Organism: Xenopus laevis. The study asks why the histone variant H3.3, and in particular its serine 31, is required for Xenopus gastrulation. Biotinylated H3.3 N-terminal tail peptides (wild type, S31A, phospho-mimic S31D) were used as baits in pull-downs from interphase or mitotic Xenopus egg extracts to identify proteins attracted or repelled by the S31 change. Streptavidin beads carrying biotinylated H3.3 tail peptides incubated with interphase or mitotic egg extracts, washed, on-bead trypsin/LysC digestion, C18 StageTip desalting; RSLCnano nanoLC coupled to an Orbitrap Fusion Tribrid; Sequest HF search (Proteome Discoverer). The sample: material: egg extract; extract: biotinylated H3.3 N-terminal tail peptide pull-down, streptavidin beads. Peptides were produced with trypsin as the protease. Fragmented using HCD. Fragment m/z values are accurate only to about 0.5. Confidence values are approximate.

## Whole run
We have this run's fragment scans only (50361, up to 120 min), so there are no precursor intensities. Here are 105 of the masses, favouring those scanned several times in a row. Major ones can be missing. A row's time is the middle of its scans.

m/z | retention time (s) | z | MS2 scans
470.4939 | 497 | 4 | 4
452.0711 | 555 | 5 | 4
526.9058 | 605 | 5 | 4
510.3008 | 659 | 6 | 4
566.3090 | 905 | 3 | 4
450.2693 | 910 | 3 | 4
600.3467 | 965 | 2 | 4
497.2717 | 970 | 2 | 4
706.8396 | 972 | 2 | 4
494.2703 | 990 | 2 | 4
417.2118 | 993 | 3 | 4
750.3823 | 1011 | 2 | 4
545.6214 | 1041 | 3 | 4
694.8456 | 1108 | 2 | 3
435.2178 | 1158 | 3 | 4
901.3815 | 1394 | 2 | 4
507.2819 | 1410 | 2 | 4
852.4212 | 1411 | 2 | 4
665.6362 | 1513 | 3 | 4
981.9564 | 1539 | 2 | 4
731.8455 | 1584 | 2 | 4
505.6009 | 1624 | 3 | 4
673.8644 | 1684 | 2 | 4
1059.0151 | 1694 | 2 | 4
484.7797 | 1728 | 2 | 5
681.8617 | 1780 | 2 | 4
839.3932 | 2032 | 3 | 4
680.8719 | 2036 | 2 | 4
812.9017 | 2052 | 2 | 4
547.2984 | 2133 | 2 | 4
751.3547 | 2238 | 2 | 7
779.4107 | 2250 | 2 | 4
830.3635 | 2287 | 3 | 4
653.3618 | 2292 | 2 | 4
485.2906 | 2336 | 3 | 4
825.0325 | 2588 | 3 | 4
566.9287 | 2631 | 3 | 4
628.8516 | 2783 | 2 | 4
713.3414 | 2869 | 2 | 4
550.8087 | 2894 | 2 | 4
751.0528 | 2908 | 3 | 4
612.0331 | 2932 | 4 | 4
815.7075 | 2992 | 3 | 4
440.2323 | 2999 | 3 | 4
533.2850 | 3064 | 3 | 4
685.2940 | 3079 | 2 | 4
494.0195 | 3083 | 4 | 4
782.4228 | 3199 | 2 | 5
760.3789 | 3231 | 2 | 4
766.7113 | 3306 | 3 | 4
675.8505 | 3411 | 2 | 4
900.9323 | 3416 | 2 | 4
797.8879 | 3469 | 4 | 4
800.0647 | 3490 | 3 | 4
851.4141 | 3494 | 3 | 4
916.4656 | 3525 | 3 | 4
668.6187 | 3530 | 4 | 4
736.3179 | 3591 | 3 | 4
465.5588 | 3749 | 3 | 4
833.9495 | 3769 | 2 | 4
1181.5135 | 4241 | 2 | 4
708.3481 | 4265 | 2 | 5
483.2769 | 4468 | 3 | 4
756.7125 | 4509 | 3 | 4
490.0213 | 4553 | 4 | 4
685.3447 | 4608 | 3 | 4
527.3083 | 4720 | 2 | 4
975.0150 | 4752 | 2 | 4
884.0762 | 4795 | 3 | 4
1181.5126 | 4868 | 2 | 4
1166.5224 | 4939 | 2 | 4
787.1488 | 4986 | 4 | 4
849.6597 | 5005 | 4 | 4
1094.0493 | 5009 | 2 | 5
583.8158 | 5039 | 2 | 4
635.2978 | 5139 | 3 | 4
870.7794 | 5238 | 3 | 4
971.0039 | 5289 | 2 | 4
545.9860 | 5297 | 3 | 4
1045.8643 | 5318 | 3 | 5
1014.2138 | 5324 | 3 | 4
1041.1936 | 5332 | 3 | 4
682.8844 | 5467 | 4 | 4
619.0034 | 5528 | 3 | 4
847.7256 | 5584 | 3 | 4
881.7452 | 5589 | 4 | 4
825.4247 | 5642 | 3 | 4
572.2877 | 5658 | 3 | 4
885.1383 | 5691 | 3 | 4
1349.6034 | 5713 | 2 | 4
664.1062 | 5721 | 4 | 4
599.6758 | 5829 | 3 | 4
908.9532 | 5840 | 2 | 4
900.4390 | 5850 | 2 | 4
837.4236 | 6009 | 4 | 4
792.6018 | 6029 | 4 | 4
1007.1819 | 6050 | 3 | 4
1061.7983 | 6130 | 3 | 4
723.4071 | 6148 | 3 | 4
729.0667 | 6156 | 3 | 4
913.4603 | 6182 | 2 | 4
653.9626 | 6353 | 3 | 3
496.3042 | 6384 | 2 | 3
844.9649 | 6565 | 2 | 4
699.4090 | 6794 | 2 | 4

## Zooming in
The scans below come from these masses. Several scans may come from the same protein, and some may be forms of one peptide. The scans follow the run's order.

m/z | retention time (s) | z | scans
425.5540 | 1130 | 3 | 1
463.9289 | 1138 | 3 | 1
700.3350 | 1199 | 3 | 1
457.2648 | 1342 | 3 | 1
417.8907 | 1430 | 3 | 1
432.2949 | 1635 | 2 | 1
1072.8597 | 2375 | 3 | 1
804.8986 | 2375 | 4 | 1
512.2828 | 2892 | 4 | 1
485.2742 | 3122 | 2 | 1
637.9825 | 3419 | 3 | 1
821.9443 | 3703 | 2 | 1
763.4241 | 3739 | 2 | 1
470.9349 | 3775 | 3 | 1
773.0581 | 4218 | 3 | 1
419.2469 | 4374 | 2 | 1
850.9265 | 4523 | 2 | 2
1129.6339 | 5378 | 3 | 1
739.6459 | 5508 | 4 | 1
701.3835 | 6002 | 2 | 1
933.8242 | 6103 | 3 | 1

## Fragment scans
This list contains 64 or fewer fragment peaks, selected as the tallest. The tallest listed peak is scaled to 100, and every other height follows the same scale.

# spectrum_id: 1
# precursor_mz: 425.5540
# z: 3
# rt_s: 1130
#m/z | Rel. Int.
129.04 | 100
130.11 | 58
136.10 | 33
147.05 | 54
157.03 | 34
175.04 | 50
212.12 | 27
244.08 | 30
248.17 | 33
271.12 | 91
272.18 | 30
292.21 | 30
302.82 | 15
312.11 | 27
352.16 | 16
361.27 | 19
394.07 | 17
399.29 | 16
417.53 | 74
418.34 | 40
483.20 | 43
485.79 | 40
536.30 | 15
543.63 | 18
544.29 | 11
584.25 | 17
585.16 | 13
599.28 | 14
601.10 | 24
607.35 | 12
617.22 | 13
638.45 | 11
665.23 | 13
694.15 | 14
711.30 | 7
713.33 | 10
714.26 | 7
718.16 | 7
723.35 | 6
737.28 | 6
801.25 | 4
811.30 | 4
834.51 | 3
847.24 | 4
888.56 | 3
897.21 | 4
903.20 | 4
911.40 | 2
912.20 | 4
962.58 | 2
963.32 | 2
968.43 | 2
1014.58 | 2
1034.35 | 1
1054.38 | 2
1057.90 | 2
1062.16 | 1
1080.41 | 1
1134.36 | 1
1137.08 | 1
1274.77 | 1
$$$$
Ranking: unknown

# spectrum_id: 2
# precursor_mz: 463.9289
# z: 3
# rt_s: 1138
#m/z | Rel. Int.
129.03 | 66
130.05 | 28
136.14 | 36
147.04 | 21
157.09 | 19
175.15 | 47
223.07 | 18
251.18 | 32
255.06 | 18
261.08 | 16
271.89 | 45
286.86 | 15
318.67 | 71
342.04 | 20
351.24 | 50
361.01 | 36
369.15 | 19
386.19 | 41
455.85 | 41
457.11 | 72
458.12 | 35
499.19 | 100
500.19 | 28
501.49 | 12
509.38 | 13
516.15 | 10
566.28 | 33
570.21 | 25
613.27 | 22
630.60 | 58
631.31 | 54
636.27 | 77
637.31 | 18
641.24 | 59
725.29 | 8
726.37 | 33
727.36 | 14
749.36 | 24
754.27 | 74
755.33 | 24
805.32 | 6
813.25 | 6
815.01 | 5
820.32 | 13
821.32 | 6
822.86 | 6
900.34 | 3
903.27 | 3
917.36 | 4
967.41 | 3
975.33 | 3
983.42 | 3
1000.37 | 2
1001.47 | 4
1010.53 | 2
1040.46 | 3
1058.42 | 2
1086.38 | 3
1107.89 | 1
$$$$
Ranking:
- RGQDIALHINPR - 99%
Protein: Galectin (lgals3.L, Q7ZSY1)
Annotation:
- a1, 129.03
- y1-H2O, 157.09
- y1, 175.15
- y2-NH3, 255.06
- y2, 271.89
- y5 2+, 318.67
- b3, 342.04
- y3, 386.19
- b4, 457.11
- y4, 499.19
- y4 iso1, 500.19
- b5, 570.21
- a6, 613.27
- y5, 636.27
- y5 iso1, 637.31
- b6, 641.24
- y6, 749.36
- b7, 754.27
- b7 iso1, 755.33
- y7, 820.32
- y7 iso1, 821.32

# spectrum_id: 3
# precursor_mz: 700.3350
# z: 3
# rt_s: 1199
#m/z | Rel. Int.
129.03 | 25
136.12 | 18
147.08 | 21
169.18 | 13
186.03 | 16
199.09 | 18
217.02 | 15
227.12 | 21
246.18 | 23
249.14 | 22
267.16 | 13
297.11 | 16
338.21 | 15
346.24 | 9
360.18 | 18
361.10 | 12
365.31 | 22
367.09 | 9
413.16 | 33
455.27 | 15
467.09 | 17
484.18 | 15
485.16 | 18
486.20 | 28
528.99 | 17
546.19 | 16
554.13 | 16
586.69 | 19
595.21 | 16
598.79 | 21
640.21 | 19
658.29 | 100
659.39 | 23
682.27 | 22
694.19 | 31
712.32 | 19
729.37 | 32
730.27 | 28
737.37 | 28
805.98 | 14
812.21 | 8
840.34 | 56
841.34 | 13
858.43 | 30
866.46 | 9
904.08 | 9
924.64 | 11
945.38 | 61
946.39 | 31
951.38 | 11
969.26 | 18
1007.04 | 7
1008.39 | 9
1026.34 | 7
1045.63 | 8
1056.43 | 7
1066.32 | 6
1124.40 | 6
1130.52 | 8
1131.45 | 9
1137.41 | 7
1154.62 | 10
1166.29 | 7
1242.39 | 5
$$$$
Ranking:
- VTHESSAQEGQSEAPSIDVK - 99%
Protein: Ubiquitin carboxyl-terminal hydrolase (uchl3.L, Q5XHE2)
Annotation:
- y1-H2O, 129.03
- y1, 147.08
- y2, 246.18
- b3, 338.21
- y7 2+, 365.31
- b4, 467.09
- b9 2+, 485.16
- b5, 554.13
- y6, 658.29
- y6 iso1, 659.39
- y7, 729.37
- b8, 840.34
- b8 iso1, 841.34
- y8, 858.43
- y9, 945.38
- y9 iso1, 946.39
- b9-H2O, 951.38
- b9, 969.26
- b10-H2O, 1008.39
- b10, 1026.34
- y10-NH3, 1056.43
- y11, 1130.52
- b11-NH3, 1137.41
- b11, 1154.62

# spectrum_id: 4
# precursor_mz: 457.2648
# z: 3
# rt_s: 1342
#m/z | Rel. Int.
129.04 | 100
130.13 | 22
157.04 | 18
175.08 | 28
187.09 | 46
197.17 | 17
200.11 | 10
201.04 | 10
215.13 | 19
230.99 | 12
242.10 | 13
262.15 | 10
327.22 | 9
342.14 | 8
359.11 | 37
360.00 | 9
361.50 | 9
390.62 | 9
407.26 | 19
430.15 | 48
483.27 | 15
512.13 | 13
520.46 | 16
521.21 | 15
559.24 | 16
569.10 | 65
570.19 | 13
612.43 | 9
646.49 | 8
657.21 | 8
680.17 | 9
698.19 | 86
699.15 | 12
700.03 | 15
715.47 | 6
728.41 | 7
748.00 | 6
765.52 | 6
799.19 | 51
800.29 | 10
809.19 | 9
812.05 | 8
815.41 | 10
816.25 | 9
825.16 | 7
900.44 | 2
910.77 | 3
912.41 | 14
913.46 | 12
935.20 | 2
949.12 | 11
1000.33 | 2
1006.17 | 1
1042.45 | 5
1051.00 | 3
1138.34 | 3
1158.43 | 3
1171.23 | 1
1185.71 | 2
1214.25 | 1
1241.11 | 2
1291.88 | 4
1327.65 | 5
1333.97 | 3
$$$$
Ranking:
- (ac)-SSLKPSGLKAPSR - 99%
Protein: CAP-Gly domain-containing linker protein 1 isoform X1 (clip1.S, A0A8J1M4S7)
Annotation:
- y1-H2O, 157.04
- y1, 175.08
- y2, 262.15
- y6-H2O 2+, 327.22
- y3, 359.11
- y3 iso1, 360.00
- y4, 430.15
- y10 2+, 521.21
- y7, 728.41
- y8, 815.41
- y9, 912.41

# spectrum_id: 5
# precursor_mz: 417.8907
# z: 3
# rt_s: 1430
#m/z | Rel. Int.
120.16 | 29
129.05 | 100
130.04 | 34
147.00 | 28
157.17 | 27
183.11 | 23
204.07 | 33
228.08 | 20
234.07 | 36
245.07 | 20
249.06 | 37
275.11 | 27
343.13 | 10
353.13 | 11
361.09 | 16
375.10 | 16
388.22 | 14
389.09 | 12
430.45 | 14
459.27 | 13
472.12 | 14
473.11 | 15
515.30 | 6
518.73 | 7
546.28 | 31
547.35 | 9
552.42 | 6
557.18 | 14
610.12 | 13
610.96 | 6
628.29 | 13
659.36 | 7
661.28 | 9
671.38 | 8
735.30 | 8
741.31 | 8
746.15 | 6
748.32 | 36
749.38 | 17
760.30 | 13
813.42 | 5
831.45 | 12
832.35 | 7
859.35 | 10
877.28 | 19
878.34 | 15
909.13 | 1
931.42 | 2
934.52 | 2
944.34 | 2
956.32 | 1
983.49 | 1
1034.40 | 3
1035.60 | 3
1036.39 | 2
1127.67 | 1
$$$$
Ranking:
- LNFESDSALKK - 99%
Protein: Ubiquitin carboxyl-terminal hydrolase (uchl3.L, Q5XHE2)
Annotation:
- y1-H2O, 129.05
- y1, 147.00
- b2, 228.08
- y2, 275.11
- b3, 375.10
- y3, 388.22
- y4, 459.27
- y5, 546.28
- y5 iso1, 547.35
- y6, 661.28
- y7, 748.32
- y7 iso1, 749.38
- y8-H2O, 859.35
- y8, 877.28

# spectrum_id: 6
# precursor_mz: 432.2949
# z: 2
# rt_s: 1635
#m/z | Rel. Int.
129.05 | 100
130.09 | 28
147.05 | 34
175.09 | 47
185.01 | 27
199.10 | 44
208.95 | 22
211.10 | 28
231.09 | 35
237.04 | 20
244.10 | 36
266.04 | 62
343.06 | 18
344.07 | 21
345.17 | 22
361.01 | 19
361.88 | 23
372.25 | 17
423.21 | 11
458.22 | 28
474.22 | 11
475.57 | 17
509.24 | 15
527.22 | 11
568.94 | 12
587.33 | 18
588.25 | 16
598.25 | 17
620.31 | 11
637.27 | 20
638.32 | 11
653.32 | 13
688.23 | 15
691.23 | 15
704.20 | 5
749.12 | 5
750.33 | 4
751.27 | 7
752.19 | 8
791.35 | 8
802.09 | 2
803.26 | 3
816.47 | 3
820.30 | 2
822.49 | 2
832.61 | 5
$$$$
Ranking:
- KHLLKPK - 90%
Protein: Protein farnesyltransferase subunit beta (fntb.L, A0A8J1LI85)
Annotation:
- y1-H2O, 129.05
- y1, 147.05
- y2, 244.10
- b2, 266.04
- y3, 372.25
- p-H2O 2+, 423.21
- b4-H2O, 474.22
- y5, 598.25
- b5, 620.31

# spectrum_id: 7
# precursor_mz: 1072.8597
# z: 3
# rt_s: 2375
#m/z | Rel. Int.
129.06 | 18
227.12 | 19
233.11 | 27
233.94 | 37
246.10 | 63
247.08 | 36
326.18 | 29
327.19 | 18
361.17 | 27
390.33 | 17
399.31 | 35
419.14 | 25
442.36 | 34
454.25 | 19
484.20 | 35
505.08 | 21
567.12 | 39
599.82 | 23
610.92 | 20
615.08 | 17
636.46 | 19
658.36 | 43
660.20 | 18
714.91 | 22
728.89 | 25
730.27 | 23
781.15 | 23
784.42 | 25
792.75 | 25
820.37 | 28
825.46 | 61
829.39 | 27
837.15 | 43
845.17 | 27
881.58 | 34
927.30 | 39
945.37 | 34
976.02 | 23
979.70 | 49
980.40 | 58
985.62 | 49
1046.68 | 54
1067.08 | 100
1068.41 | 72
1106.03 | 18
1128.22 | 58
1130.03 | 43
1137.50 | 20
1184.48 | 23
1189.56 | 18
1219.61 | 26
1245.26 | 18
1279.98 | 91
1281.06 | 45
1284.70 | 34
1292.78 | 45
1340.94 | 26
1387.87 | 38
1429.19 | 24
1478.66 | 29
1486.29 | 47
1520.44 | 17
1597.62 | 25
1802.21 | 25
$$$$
Against scan 3, this peptide measures about 1117.57 Da heavier. The peaks in common include scan 3's y2, y6 and y9.
Ranking:
- FLEKDESIRVTHESSAQEGQSEAPSIDVK - 99%
Protein: Ubiquitin carboxyl-terminal hydrolase (uchl3.L, Q5XHE2)
Annotation:
- y1-H2O, 129.06
- a2, 233.11
- y2, 246.10
- y3, 361.17
- b3, 390.33
- b16 3+, 610.92
- y6, 658.36
- b11 2+, 660.20
- y14 2+, 730.27
- b13 2+, 792.75
- y17 2+, 881.58
- y9, 945.37
- b17 2+, 979.70
- p-H2O 3+, 1067.08
- y21 2+, 1128.22
- y22 2+, 1184.48
- a10, 1189.56
- b23 2+, 1279.98
- y24 2+, 1292.78
- y13, 1387.87
- y27 2+, 1478.66
- b27 2+, 1486.29

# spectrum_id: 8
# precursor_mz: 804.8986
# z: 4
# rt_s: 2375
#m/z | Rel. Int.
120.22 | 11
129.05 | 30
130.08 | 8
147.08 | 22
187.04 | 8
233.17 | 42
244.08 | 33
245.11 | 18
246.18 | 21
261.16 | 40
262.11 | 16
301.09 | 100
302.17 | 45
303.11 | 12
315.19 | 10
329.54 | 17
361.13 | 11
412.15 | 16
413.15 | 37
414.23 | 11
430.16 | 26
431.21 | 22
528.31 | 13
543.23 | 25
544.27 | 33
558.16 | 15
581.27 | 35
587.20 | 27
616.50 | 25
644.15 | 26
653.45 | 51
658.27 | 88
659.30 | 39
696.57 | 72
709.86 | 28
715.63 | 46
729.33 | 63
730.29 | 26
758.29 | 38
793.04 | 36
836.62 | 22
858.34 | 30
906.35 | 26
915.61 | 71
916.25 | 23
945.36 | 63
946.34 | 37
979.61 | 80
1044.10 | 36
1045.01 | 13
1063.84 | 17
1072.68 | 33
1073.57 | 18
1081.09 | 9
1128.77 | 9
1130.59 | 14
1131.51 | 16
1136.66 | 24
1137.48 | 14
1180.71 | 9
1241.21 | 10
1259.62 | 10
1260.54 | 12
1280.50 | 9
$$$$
The same neutral mass as scan 7, at another charge and at about the same time. Recurring here: that scan's b13 2+, b17 2+, y2, y3, y6 and y9.
Ranking:
- FLEKDESIRVTHESSAQEGQSEAPSIDVK - 99%
Protein: Ubiquitin carboxyl-terminal hydrolase (uchl3.L, Q5XHE2)
Annotation:
- y1-H2O, 129.05
- y1, 147.08
- a2, 233.17
- y2, 246.18
- b2, 261.16
- y6 2+, 329.54
- y3, 361.13
- y5-H2O, 543.23
- b14 3+, 558.16
- b15 3+, 587.20
- b17 3+, 653.45
- y6, 658.27
- y6 iso1, 659.30
- b18 3+, 696.57
- b19 3+, 715.63
- y7, 729.33
- y7 iso1, 730.29
- b20 3+, 758.29
- b13 2+, 793.04
- b14 2+, 836.62
- y8, 858.34
- b16-H2O 2+, 906.35
- b16 2+, 915.61
- y9, 945.36
- y9 iso1, 946.34
- b17 2+, 979.61
- b18 2+, 1044.10
- b19 2+, 1072.68
- y11, 1130.59
- b20 2+, 1136.66
- y12, 1259.62
- b23 2+, 1280.50

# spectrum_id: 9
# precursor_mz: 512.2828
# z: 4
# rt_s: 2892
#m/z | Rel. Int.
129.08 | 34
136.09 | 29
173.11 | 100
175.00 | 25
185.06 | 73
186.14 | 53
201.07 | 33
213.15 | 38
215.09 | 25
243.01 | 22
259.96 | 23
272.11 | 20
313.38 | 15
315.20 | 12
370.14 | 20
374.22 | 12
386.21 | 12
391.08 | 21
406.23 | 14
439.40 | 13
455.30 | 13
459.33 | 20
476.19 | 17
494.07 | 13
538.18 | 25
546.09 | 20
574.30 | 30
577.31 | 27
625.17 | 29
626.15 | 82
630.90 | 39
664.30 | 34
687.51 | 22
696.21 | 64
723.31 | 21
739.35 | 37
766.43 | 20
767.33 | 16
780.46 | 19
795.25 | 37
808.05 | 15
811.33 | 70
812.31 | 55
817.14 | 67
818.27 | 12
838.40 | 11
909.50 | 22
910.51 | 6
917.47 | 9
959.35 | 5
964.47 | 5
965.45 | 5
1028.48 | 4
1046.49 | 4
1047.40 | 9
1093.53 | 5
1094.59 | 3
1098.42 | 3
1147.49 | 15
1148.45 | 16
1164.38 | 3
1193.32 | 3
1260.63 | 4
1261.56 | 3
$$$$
Ranking:
- SLNVTSALITEKDKELER - 99%
Protein: CAP-Gly domain-containing linker protein 1 isoform X1 (clip1.S, A0A8J1M4S7)
Annotation:
- a2, 173.11
- y1, 175.00
- b2, 201.07
- b3, 315.20
- y7 2+, 459.33
- y4, 546.09
- y9 2+ or a6, 574.30
- y10 2+, 630.90
- y12 2+, 723.31
- y13 2+, 766.43
- y14-H2O 2+, 808.05
- y14 2+, 817.14
- y7, 917.47
- y8-H2O, 1028.48
- y8, 1046.49
- y9, 1147.49
- y10, 1260.63
- y10 iso1, 1261.56

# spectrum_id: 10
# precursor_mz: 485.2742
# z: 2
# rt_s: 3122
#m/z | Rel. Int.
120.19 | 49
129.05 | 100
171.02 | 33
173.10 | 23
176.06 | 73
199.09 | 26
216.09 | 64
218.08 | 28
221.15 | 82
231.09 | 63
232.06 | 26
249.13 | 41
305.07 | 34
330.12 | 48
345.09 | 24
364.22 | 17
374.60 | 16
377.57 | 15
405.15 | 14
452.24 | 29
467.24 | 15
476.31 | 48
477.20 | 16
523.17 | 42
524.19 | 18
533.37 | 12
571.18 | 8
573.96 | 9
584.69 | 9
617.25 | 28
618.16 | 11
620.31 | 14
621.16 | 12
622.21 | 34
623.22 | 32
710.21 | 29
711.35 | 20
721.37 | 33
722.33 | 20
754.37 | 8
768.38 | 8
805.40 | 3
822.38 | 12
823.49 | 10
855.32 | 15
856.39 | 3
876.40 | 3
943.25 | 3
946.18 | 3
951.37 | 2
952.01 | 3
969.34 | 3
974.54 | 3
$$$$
Ranking:
- FTVVAFSKA - 99%
Protein: Ubiquitin carboxyl-terminal hydrolase (uchl3.L, Q5XHE2)
Annotation:
- y2, 218.08
- a2, 221.15
- b2-H2O, 231.09
- b2, 249.13
- y3, 305.07
- b3-H2O, 330.12
- y4, 452.24
- p-H2O 2+, 476.31
- y5, 523.17
- y5 iso1, 524.19
- y6, 622.21
- y7, 721.37
- y7 iso1, 722.33
- y8-NH3, 805.40
- y8, 822.38

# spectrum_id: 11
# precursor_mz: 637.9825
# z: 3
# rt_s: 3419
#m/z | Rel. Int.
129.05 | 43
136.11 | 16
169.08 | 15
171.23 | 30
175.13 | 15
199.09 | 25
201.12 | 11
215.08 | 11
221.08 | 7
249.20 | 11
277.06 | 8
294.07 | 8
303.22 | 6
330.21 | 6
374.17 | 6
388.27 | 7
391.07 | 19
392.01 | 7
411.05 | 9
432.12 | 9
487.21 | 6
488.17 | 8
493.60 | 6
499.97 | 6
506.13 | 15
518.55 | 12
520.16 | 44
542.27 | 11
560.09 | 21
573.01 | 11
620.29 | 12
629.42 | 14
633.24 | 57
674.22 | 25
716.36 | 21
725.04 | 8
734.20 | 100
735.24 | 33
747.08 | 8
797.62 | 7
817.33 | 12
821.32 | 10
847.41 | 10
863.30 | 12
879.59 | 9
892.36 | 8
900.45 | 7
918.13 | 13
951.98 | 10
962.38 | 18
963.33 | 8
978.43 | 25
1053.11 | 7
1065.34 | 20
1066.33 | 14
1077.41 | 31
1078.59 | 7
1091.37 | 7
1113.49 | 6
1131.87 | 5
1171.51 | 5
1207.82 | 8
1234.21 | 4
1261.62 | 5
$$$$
Ranking:
- FTKEPAFEDITLESER - 99%
Protein: Pre-mRNA-processing factor 40 homolog A (prpf40a.L, A0A8J1LU25)
Annotation:
- y1, 175.13
- a2, 221.08
- y3, 391.07
- y3 iso1, 392.01
- b7 2+, 411.05
- b4-H2O, 488.17
- b4, 506.13
- y4, 520.16
- y10 2+, 620.29
- y5, 633.24
- b6, 674.22
- y6, 734.20
- y6 iso1, 735.24
- b7, 821.32
- y7, 847.41
- y8, 962.38
- y8 iso1, 963.33
- b9, 1065.34
- b9 iso1, 1066.33
- y9, 1091.37

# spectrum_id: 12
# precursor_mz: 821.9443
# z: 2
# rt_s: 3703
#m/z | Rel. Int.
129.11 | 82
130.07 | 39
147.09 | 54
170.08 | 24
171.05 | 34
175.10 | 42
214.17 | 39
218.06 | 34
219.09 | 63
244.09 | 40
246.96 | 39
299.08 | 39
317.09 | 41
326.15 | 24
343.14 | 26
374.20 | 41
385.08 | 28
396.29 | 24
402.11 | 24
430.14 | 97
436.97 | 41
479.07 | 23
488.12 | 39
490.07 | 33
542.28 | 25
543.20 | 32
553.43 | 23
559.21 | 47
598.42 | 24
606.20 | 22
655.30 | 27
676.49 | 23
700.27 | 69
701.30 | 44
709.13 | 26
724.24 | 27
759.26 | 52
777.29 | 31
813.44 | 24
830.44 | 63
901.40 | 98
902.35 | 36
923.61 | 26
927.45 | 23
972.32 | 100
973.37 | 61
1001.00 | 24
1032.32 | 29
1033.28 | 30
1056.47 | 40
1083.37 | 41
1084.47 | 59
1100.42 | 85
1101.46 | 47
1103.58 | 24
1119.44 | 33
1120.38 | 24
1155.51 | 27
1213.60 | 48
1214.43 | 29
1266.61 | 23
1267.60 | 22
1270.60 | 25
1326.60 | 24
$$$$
Ranking:
- STQLLQAAAAEANLNK - 99%
Protein: non-specific serine/threonine protein kinase (aak1.L, A0A8J0UT06)
Annotation:
- y1-H2O, 129.11
- y1, 147.09
- b2-H2O, 171.05
- b3-H2O, 299.08
- b3, 317.09
- y3, 374.20
- a4, 402.11
- b4, 430.14
- y4, 488.12
- b5, 543.20
- y5, 559.21
- y12-H2O 2+, 598.42
- b7-H2O, 724.24
- y7, 759.26
- y8, 830.44
- y9, 901.40
- y9 iso1, 902.35
- a10, 927.45
- y10, 972.32
- y10 iso1, 973.37
- b11, 1084.47
- y11, 1100.42
- y11 iso1, 1101.46
- b12, 1155.51
- y12, 1213.60
- y12 iso1, 1214.43
- y13, 1326.60

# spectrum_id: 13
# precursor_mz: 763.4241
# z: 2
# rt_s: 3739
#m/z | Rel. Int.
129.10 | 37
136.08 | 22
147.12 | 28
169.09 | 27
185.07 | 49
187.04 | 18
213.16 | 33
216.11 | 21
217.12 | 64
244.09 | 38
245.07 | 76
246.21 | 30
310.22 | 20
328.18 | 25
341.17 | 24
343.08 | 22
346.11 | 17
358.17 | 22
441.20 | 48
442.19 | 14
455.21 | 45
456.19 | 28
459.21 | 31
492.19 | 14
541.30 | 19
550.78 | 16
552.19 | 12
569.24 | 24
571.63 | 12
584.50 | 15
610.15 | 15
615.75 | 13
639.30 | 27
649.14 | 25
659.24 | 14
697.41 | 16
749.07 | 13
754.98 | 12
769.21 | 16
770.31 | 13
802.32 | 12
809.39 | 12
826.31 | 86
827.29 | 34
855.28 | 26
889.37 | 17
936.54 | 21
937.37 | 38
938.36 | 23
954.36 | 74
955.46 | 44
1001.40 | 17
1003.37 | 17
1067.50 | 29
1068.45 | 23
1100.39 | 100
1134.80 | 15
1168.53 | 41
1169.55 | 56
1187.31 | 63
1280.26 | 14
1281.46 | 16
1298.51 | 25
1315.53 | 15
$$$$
Ranking:
- LMITIQGTVNPNPK - 99%
Protein: Galectin (lgals3.L, Q7ZSY1)
Annotation:
- y1-H2O, 129.10
- y1, 147.12
- a2, 217.12
- y2, 244.09
- b2, 245.07
- y3-NH3 or b3-NH3, 341.17
- y3 or b3, 358.17
- b4-H2O, 441.20
- b4-H2O iso1, 442.19
- y4, 455.21
- b4, 459.21
- y5-NH3, 552.19
- y5, 569.24
- y7, 769.21
- y8, 826.31
- y8 iso1, 827.29
- y9-NH3, 937.37
- y9-NH3 iso1, 938.36
- y9, 954.36
- y9 iso1, 955.46
- y10, 1067.50
- y10 iso1, 1068.45
- y11, 1168.53

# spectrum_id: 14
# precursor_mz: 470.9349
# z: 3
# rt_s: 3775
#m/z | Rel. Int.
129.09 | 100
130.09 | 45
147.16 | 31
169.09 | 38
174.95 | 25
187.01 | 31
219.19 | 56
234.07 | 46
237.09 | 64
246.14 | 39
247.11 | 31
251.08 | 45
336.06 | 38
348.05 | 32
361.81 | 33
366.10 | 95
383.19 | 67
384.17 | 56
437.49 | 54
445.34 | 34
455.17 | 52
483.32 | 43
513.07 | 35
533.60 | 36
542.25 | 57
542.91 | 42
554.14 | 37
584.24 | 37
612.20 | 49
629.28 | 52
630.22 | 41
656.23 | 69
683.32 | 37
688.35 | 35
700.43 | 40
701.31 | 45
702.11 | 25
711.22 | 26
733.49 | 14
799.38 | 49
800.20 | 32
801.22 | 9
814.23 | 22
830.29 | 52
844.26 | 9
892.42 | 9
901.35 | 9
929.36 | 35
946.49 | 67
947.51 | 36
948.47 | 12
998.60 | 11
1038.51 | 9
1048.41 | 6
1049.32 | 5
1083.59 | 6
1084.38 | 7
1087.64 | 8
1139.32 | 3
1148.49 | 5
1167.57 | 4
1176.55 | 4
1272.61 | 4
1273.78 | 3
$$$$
Ranking:
- VDLHFVAFVHVK - 99%
Protein: Ubiquitin carboxyl-terminal hydrolase (uchl3.L, Q5XHE2)
Annotation:
- y1-H2O, 129.09
- y1, 147.16
- a2, 187.01
- y2, 246.14
- y3, 383.19
- y9 2+, 542.25
- b5, 612.20
- y5, 629.28
- y11 2+, 656.23
- y6, 700.43
- b6, 711.22
- y7, 799.38
- y7 iso1, 800.20
- b8, 929.36
- y8, 946.49
- y8 iso1, 947.51
- y9, 1083.59

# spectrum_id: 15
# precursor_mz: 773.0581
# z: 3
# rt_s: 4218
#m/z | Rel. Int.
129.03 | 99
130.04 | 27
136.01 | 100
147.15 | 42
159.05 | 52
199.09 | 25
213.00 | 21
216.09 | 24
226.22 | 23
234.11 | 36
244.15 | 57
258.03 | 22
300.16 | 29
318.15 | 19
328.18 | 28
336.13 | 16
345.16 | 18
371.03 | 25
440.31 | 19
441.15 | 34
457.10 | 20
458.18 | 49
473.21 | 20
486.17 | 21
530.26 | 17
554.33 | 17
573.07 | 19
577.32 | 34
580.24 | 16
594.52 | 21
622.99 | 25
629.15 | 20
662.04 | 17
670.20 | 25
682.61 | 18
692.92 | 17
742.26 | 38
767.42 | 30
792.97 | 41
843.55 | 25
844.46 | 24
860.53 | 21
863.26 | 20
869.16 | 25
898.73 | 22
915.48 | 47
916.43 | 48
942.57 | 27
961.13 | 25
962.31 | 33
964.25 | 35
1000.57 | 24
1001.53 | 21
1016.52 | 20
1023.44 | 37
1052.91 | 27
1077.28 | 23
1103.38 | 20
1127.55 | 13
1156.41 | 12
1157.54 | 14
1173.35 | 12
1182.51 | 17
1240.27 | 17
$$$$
Ranking:
- QSTWETPDDLKTPTEQLLSK - 99%
Protein: a variant or close relative of Pre-mRNA-processing factor 40 homolog A (prpf40a.L, A0A8J1LU25)
Annotation:
- y1-H2O, 129.03
- y1, 147.15
- imm(W), 159.05
- b2-NH3, 199.09
- b2, 216.09
- y2, 234.11
- b3-NH3, 300.16
- y8 2+ or y12 3+, 458.18
- b4-NH3, 486.17
- y10 2+, 573.07
- b12-H2O 2+, 692.92
- p-H2O 3+, 767.42
- y14 2+, 792.97
- y15 2+, 843.55
- y8, 915.48
- y9, 1016.52
- b10, 1173.35

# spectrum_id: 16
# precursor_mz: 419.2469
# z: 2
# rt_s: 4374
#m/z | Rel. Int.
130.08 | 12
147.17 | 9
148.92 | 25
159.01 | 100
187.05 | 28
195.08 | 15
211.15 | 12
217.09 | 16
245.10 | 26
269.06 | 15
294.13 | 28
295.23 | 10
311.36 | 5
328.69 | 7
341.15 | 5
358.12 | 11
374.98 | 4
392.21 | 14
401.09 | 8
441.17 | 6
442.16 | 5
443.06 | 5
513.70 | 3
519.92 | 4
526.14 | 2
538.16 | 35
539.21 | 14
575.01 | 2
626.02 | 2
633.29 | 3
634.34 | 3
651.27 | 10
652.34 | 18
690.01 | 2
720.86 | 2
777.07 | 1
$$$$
Ranking:
- SVLPFFK - 90%
Protein: DNA-dependent metalloprotease SPRTN (sprtn, A0A1L8G2K9)
Annotation:
- y1-NH3, 130.08
- y1, 147.17
- a2, 159.01
- b2, 187.05
- y2, 294.13
- y3, 441.17
- y4, 538.16
- y4 iso1, 539.21
- y5-H2O, 633.29
- y5, 651.27

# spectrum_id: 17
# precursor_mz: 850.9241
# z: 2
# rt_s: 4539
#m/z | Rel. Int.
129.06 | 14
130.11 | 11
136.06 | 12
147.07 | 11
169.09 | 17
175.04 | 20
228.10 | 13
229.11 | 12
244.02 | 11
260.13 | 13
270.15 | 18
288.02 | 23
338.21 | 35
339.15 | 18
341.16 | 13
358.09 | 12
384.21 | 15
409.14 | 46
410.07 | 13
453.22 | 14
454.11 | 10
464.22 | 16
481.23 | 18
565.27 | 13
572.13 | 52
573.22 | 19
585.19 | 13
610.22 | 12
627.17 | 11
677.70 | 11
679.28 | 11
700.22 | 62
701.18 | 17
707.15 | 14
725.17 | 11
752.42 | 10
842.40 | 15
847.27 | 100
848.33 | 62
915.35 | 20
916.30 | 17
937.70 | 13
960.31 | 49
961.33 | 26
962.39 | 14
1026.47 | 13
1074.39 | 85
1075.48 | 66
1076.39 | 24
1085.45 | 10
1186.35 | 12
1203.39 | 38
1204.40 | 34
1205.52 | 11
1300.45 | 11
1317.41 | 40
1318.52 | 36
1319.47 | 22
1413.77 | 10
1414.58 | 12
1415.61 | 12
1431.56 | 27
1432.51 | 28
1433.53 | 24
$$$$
Ranking:
- VGINNENLFQYAYR - 99%
Protein: Galectin (lgals3.L, Q7ZSY1)
Annotation:
- a2, 129.06
- imm(Y), 136.06
- y1, 175.04
- b3, 270.15
- y2, 338.21
- b4, 384.21
- y3, 409.14
- y3 iso1, 410.07
- b5-NH3 or y7 2+, 481.23
- y4, 572.13
- y4 iso1, 573.22
- b6-NH3, 610.22
- b6, 627.17
- y5, 700.22
- y5 iso1, 701.18
- y6, 847.27
- y6 iso1, 848.33
- y7, 960.31
- y7 iso1, 961.33
- y8, 1074.39
- y8 iso1, 1075.48
- y9, 1203.39
- y9 iso1, 1204.40
- y10-NH3, 1300.45
- y10, 1317.41
- y10 iso1, 1318.52
- y11, 1431.56
- y11 iso1, 1432.51

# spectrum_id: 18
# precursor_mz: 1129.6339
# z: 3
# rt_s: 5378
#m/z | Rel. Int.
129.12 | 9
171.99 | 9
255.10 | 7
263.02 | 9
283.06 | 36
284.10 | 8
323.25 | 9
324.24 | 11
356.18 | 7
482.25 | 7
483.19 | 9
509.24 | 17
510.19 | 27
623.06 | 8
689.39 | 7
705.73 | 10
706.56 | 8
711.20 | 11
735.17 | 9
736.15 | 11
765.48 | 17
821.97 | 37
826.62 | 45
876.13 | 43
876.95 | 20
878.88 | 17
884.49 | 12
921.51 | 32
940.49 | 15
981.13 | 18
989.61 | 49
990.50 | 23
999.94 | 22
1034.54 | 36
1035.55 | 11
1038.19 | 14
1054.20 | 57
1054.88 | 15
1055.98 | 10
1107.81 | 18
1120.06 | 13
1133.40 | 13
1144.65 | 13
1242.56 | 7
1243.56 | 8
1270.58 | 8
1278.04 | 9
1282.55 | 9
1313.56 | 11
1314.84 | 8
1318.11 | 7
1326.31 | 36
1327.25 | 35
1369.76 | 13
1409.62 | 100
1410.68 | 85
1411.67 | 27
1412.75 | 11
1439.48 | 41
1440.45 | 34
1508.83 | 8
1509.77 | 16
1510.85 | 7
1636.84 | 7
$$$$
Ranking:
- AGVPGQPEPPKPSAPVQLKVPYDLPLPSGVVPR - 99%
Protein: Galectin (lgals3.L, Q7ZSY1)
Annotation:
- b2, 129.12
- y2-NH3, 255.10
- y7 2+, 356.18
- a6, 482.25
- y5-H2O, 509.24
- b6, 510.19
- b15 2+ or y13 2+, 705.73
- b18 2+, 876.13
- y25 3+, 884.49
- y9, 921.51
- b19 2+, 940.49
- y10, 1034.54
- y10 iso1, 1035.55
- b21 2+, 1038.19
- y30 3+, 1054.20
- y21-H2O 2+, 1107.81
- b22 2+, 1120.06
- b13, 1242.56
- y24 2+, 1278.04
- b25 2+, 1282.55
- b14, 1313.56
- y25 2+, 1326.31
- y13, 1409.62
- y27 2+, 1439.48
- y14, 1508.83
- b16, 1509.77
- b16 iso1, 1510.85
- y15, 1636.84

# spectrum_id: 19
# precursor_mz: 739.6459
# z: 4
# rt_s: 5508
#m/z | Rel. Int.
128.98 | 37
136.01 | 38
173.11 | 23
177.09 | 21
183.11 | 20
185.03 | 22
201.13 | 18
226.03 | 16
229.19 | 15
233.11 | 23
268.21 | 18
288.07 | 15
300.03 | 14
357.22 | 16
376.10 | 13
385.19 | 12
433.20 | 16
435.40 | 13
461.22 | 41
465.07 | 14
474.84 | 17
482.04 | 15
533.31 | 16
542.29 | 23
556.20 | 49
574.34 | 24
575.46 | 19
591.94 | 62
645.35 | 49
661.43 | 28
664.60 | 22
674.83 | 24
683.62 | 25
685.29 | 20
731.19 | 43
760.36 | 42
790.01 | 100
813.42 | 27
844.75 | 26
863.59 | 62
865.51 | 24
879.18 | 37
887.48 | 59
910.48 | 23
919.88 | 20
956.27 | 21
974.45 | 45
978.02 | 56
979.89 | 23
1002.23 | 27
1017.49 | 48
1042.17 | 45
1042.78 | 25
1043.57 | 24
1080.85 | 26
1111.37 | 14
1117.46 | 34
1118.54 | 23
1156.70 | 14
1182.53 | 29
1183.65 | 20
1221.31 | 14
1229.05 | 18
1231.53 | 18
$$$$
Ranking:
- ELFRVAEEHAPSIVFIDEIDAIGTKR - 99%
Protein: 26S proteasome regulatory subunit 4 (XELAEV_18039531mg, A0A974C7R6)
Annotation:
- y4, 461.22
- b9 2+, 556.20
- y5, 574.34
- b10 2+ or y16 3+, 591.94
- y6 or b5, 645.35
- y18 3+, 661.43
- y7, 760.36
- b14 2+, 790.01
- b15 2+, 863.59
- y16 2+, 887.48
- b16 2+, 919.88
- b8, 974.45
- b18 2+, 1042.17
- b9 or y20-H2O 2+, 1111.37
- y10, 1117.46
- y10 iso1, 1118.54
- b10, 1182.53
- b10 iso1, 1183.65

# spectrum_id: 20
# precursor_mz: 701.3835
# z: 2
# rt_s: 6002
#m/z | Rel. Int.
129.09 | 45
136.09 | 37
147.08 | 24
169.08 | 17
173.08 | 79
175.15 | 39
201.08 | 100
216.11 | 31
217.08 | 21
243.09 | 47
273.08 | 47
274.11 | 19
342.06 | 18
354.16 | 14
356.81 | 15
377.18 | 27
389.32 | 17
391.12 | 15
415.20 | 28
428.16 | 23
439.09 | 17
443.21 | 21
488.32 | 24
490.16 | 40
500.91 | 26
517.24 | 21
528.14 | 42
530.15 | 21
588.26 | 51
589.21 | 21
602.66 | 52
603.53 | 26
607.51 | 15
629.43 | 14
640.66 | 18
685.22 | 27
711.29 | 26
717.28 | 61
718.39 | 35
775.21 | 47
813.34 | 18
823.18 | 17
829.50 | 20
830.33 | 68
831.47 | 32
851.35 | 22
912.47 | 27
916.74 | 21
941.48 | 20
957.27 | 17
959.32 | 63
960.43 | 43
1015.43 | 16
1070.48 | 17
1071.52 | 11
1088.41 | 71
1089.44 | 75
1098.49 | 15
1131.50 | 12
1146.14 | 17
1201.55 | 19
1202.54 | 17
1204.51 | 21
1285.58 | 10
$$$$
Ranking:
- SLIEELESLNVR - 99%
Protein: CAP-Gly domain-containing linker protein 1 isoform X1 (clip1.S, A0A8J1M4S7)
Annotation:
- a2, 173.08
- y1, 175.15
- b2, 201.08
- y2, 274.11
- a4, 415.20
- b4, 443.21
- y5, 588.26
- y5 iso1, 589.21
- b6, 685.22
- y6, 717.28
- y6 iso1, 718.39
- y7-NH3, 813.34
- y7, 830.33
- y7 iso1, 831.47
- y8, 959.32
- y8 iso1, 960.43
- y9-H2O, 1070.48
- y9-H2O iso1, 1071.52
- y9, 1088.41
- y10, 1201.55
- y10 iso1, 1202.54

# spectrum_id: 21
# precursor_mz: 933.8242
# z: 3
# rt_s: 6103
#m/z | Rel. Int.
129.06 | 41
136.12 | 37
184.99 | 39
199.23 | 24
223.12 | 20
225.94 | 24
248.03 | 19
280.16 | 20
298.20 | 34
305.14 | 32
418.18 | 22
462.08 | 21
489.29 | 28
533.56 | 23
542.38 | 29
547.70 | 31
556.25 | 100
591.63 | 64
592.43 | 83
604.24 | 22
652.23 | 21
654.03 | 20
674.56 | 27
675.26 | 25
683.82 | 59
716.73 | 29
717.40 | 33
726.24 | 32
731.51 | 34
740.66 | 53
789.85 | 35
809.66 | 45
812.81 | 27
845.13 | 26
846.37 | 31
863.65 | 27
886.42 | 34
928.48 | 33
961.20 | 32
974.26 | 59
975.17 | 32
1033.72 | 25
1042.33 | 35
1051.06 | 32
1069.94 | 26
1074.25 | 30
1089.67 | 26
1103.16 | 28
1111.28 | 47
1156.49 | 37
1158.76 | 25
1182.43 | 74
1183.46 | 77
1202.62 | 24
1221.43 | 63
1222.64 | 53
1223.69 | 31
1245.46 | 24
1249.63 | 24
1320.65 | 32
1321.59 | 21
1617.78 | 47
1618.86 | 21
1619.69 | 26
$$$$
Compared with scan 19, this peptide measures about 156.10 Da lighter. Shared peaks include scan 19's b8, b9 2+, b10, b14 2+ and b15 2+. Moved by the same mass, divided by the ion's charge: that scan's y4 to 305.14 (y3 here), y5 to 418.18 (y4 here), y7 to 604.24 (y6 here), y10 to 961.20 (y9 here), y16 2+ to 809.66 (y15 2+ here).
Ranking:
- ELFRVAEEHAPSIVFIDEIDAIGTK - 99%
Protein: 26S proteasome regulatory subunit 4 (XELAEV_18039531mg, A0A974C7R6)
Annotation:
- y1-H2O, 129.06
- y2, 248.03
- y3, 305.14
- y4, 418.18
- y5, 489.29
- b9 2+, 556.25
- b10 2+, 591.63
- y6, 604.24
- b12-NH3 2+ or b12-H2O 2+, 675.26
- b12 2+, 683.82
- y7 or y13 2+, 717.40
- b13 2+, 740.66
- b14 2+, 789.85
- y15 2+, 809.66
- y16 2+ or b7, 845.13
- y8, 846.37
- b15 2+, 863.65
- y9, 961.20
- b8, 974.26
- b8 iso1, 975.17
- y19 2+ or b18 2+, 1042.33
- y10, 1074.25
- b19-H2O 2+, 1089.67
- b9, 1111.28
- b20 2+, 1156.49
- b10, 1182.43
- y11, 1221.43
- y12, 1320.65
- y12 iso1, 1321.59
- y15, 1617.78
- y15 iso1, 1618.86

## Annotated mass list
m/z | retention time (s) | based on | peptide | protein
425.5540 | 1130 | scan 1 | no label | -
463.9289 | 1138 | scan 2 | RGQDIALHINPR | lgals3.L
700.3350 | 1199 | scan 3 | VTHESSAQEGQSEAPSIDVK | uchl3.L
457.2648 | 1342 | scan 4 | (ac)-SSLKPSGLKAPSR | clip1.S
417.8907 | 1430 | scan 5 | LNFESDSALKK | uchl3.L
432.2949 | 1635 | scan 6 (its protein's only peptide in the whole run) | KHLLKPK | fntb.L (rests on one peptide)
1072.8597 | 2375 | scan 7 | FLEKDESIRVTHESSAQEGQSEAPSIDVK | uchl3.L
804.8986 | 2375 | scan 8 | FLEKDESIRVTHESSAQEGQSEAPSIDVK | uchl3.L
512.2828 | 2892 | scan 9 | SLNVTSALITEKDKELER | clip1.S
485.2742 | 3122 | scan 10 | FTVVAFSKA | uchl3.L
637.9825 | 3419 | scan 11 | FTKEPAFEDITLESER | prpf40a.L
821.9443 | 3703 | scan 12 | STQLLQAAAAEANLNK | aak1.L
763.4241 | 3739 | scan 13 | LMITIQGTVNPNPK | lgals3.L
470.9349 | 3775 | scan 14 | VDLHFVAFVHVK | uchl3.L
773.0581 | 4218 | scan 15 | QSTWETPDDLKTPTEQLLSK | a variant or close relative of prpf40a.L
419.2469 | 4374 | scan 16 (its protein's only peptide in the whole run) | SVLPFFK | sprtn (rests on one peptide)
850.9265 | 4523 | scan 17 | VGINNENLFQYAYR | lgals3.L
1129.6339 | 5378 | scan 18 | AGVPGQPEPPKPSAPVQLKVPYDLPLPSGVVPR | lgals3.L
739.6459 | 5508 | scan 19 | ELFRVAEEHAPSIVFIDEIDAIGTKR | 26S proteasome regulatory subunit 4 (A0A974C7R6)
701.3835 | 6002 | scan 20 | SLIEELESLNVR | clip1.S
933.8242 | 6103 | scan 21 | ELFRVAEEHAPSIVFIDEIDAIGTK | 26S proteasome regulatory subunit 4 (A0A974C7R6)

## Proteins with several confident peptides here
- Scans 2, 13, 17 and 18: 4 peptides of Galectin (lgals3.L, Q7ZSY1). These scans cover residues 108-154, 162-173 and 222-235 of its 261 residues.
- Scans 3, 5, 7, 8, 10 and 14: 5 peptides of Ubiquitin carboxyl-terminal hydrolase (uchl3.L, Q5XHE2). These scans cover residues 111-121, 137-177 and 222-230 of its 230 residues.
- Scans 4, 9 and 20: 3 peptides of CAP-Gly domain-containing linker protein 1 isoform X1 (clip1.S, A0A8J1M4S7). These scans cover residues 2-14, 1689-1700 and 2152-2169 of its 2363 residues.
- Scans 11 and 15: 2 peptides of Pre-mRNA-processing factor 40 homolog A (prpf40a.L, A0A8J1LU25) or of its close relatives.
- Scans 19 and 21: 2 peptides of 26S proteasome regulatory subunit 4 (XELAEV_18039531mg, A0A974C7R6). These scans cover residues 269-294 of its 440 residues.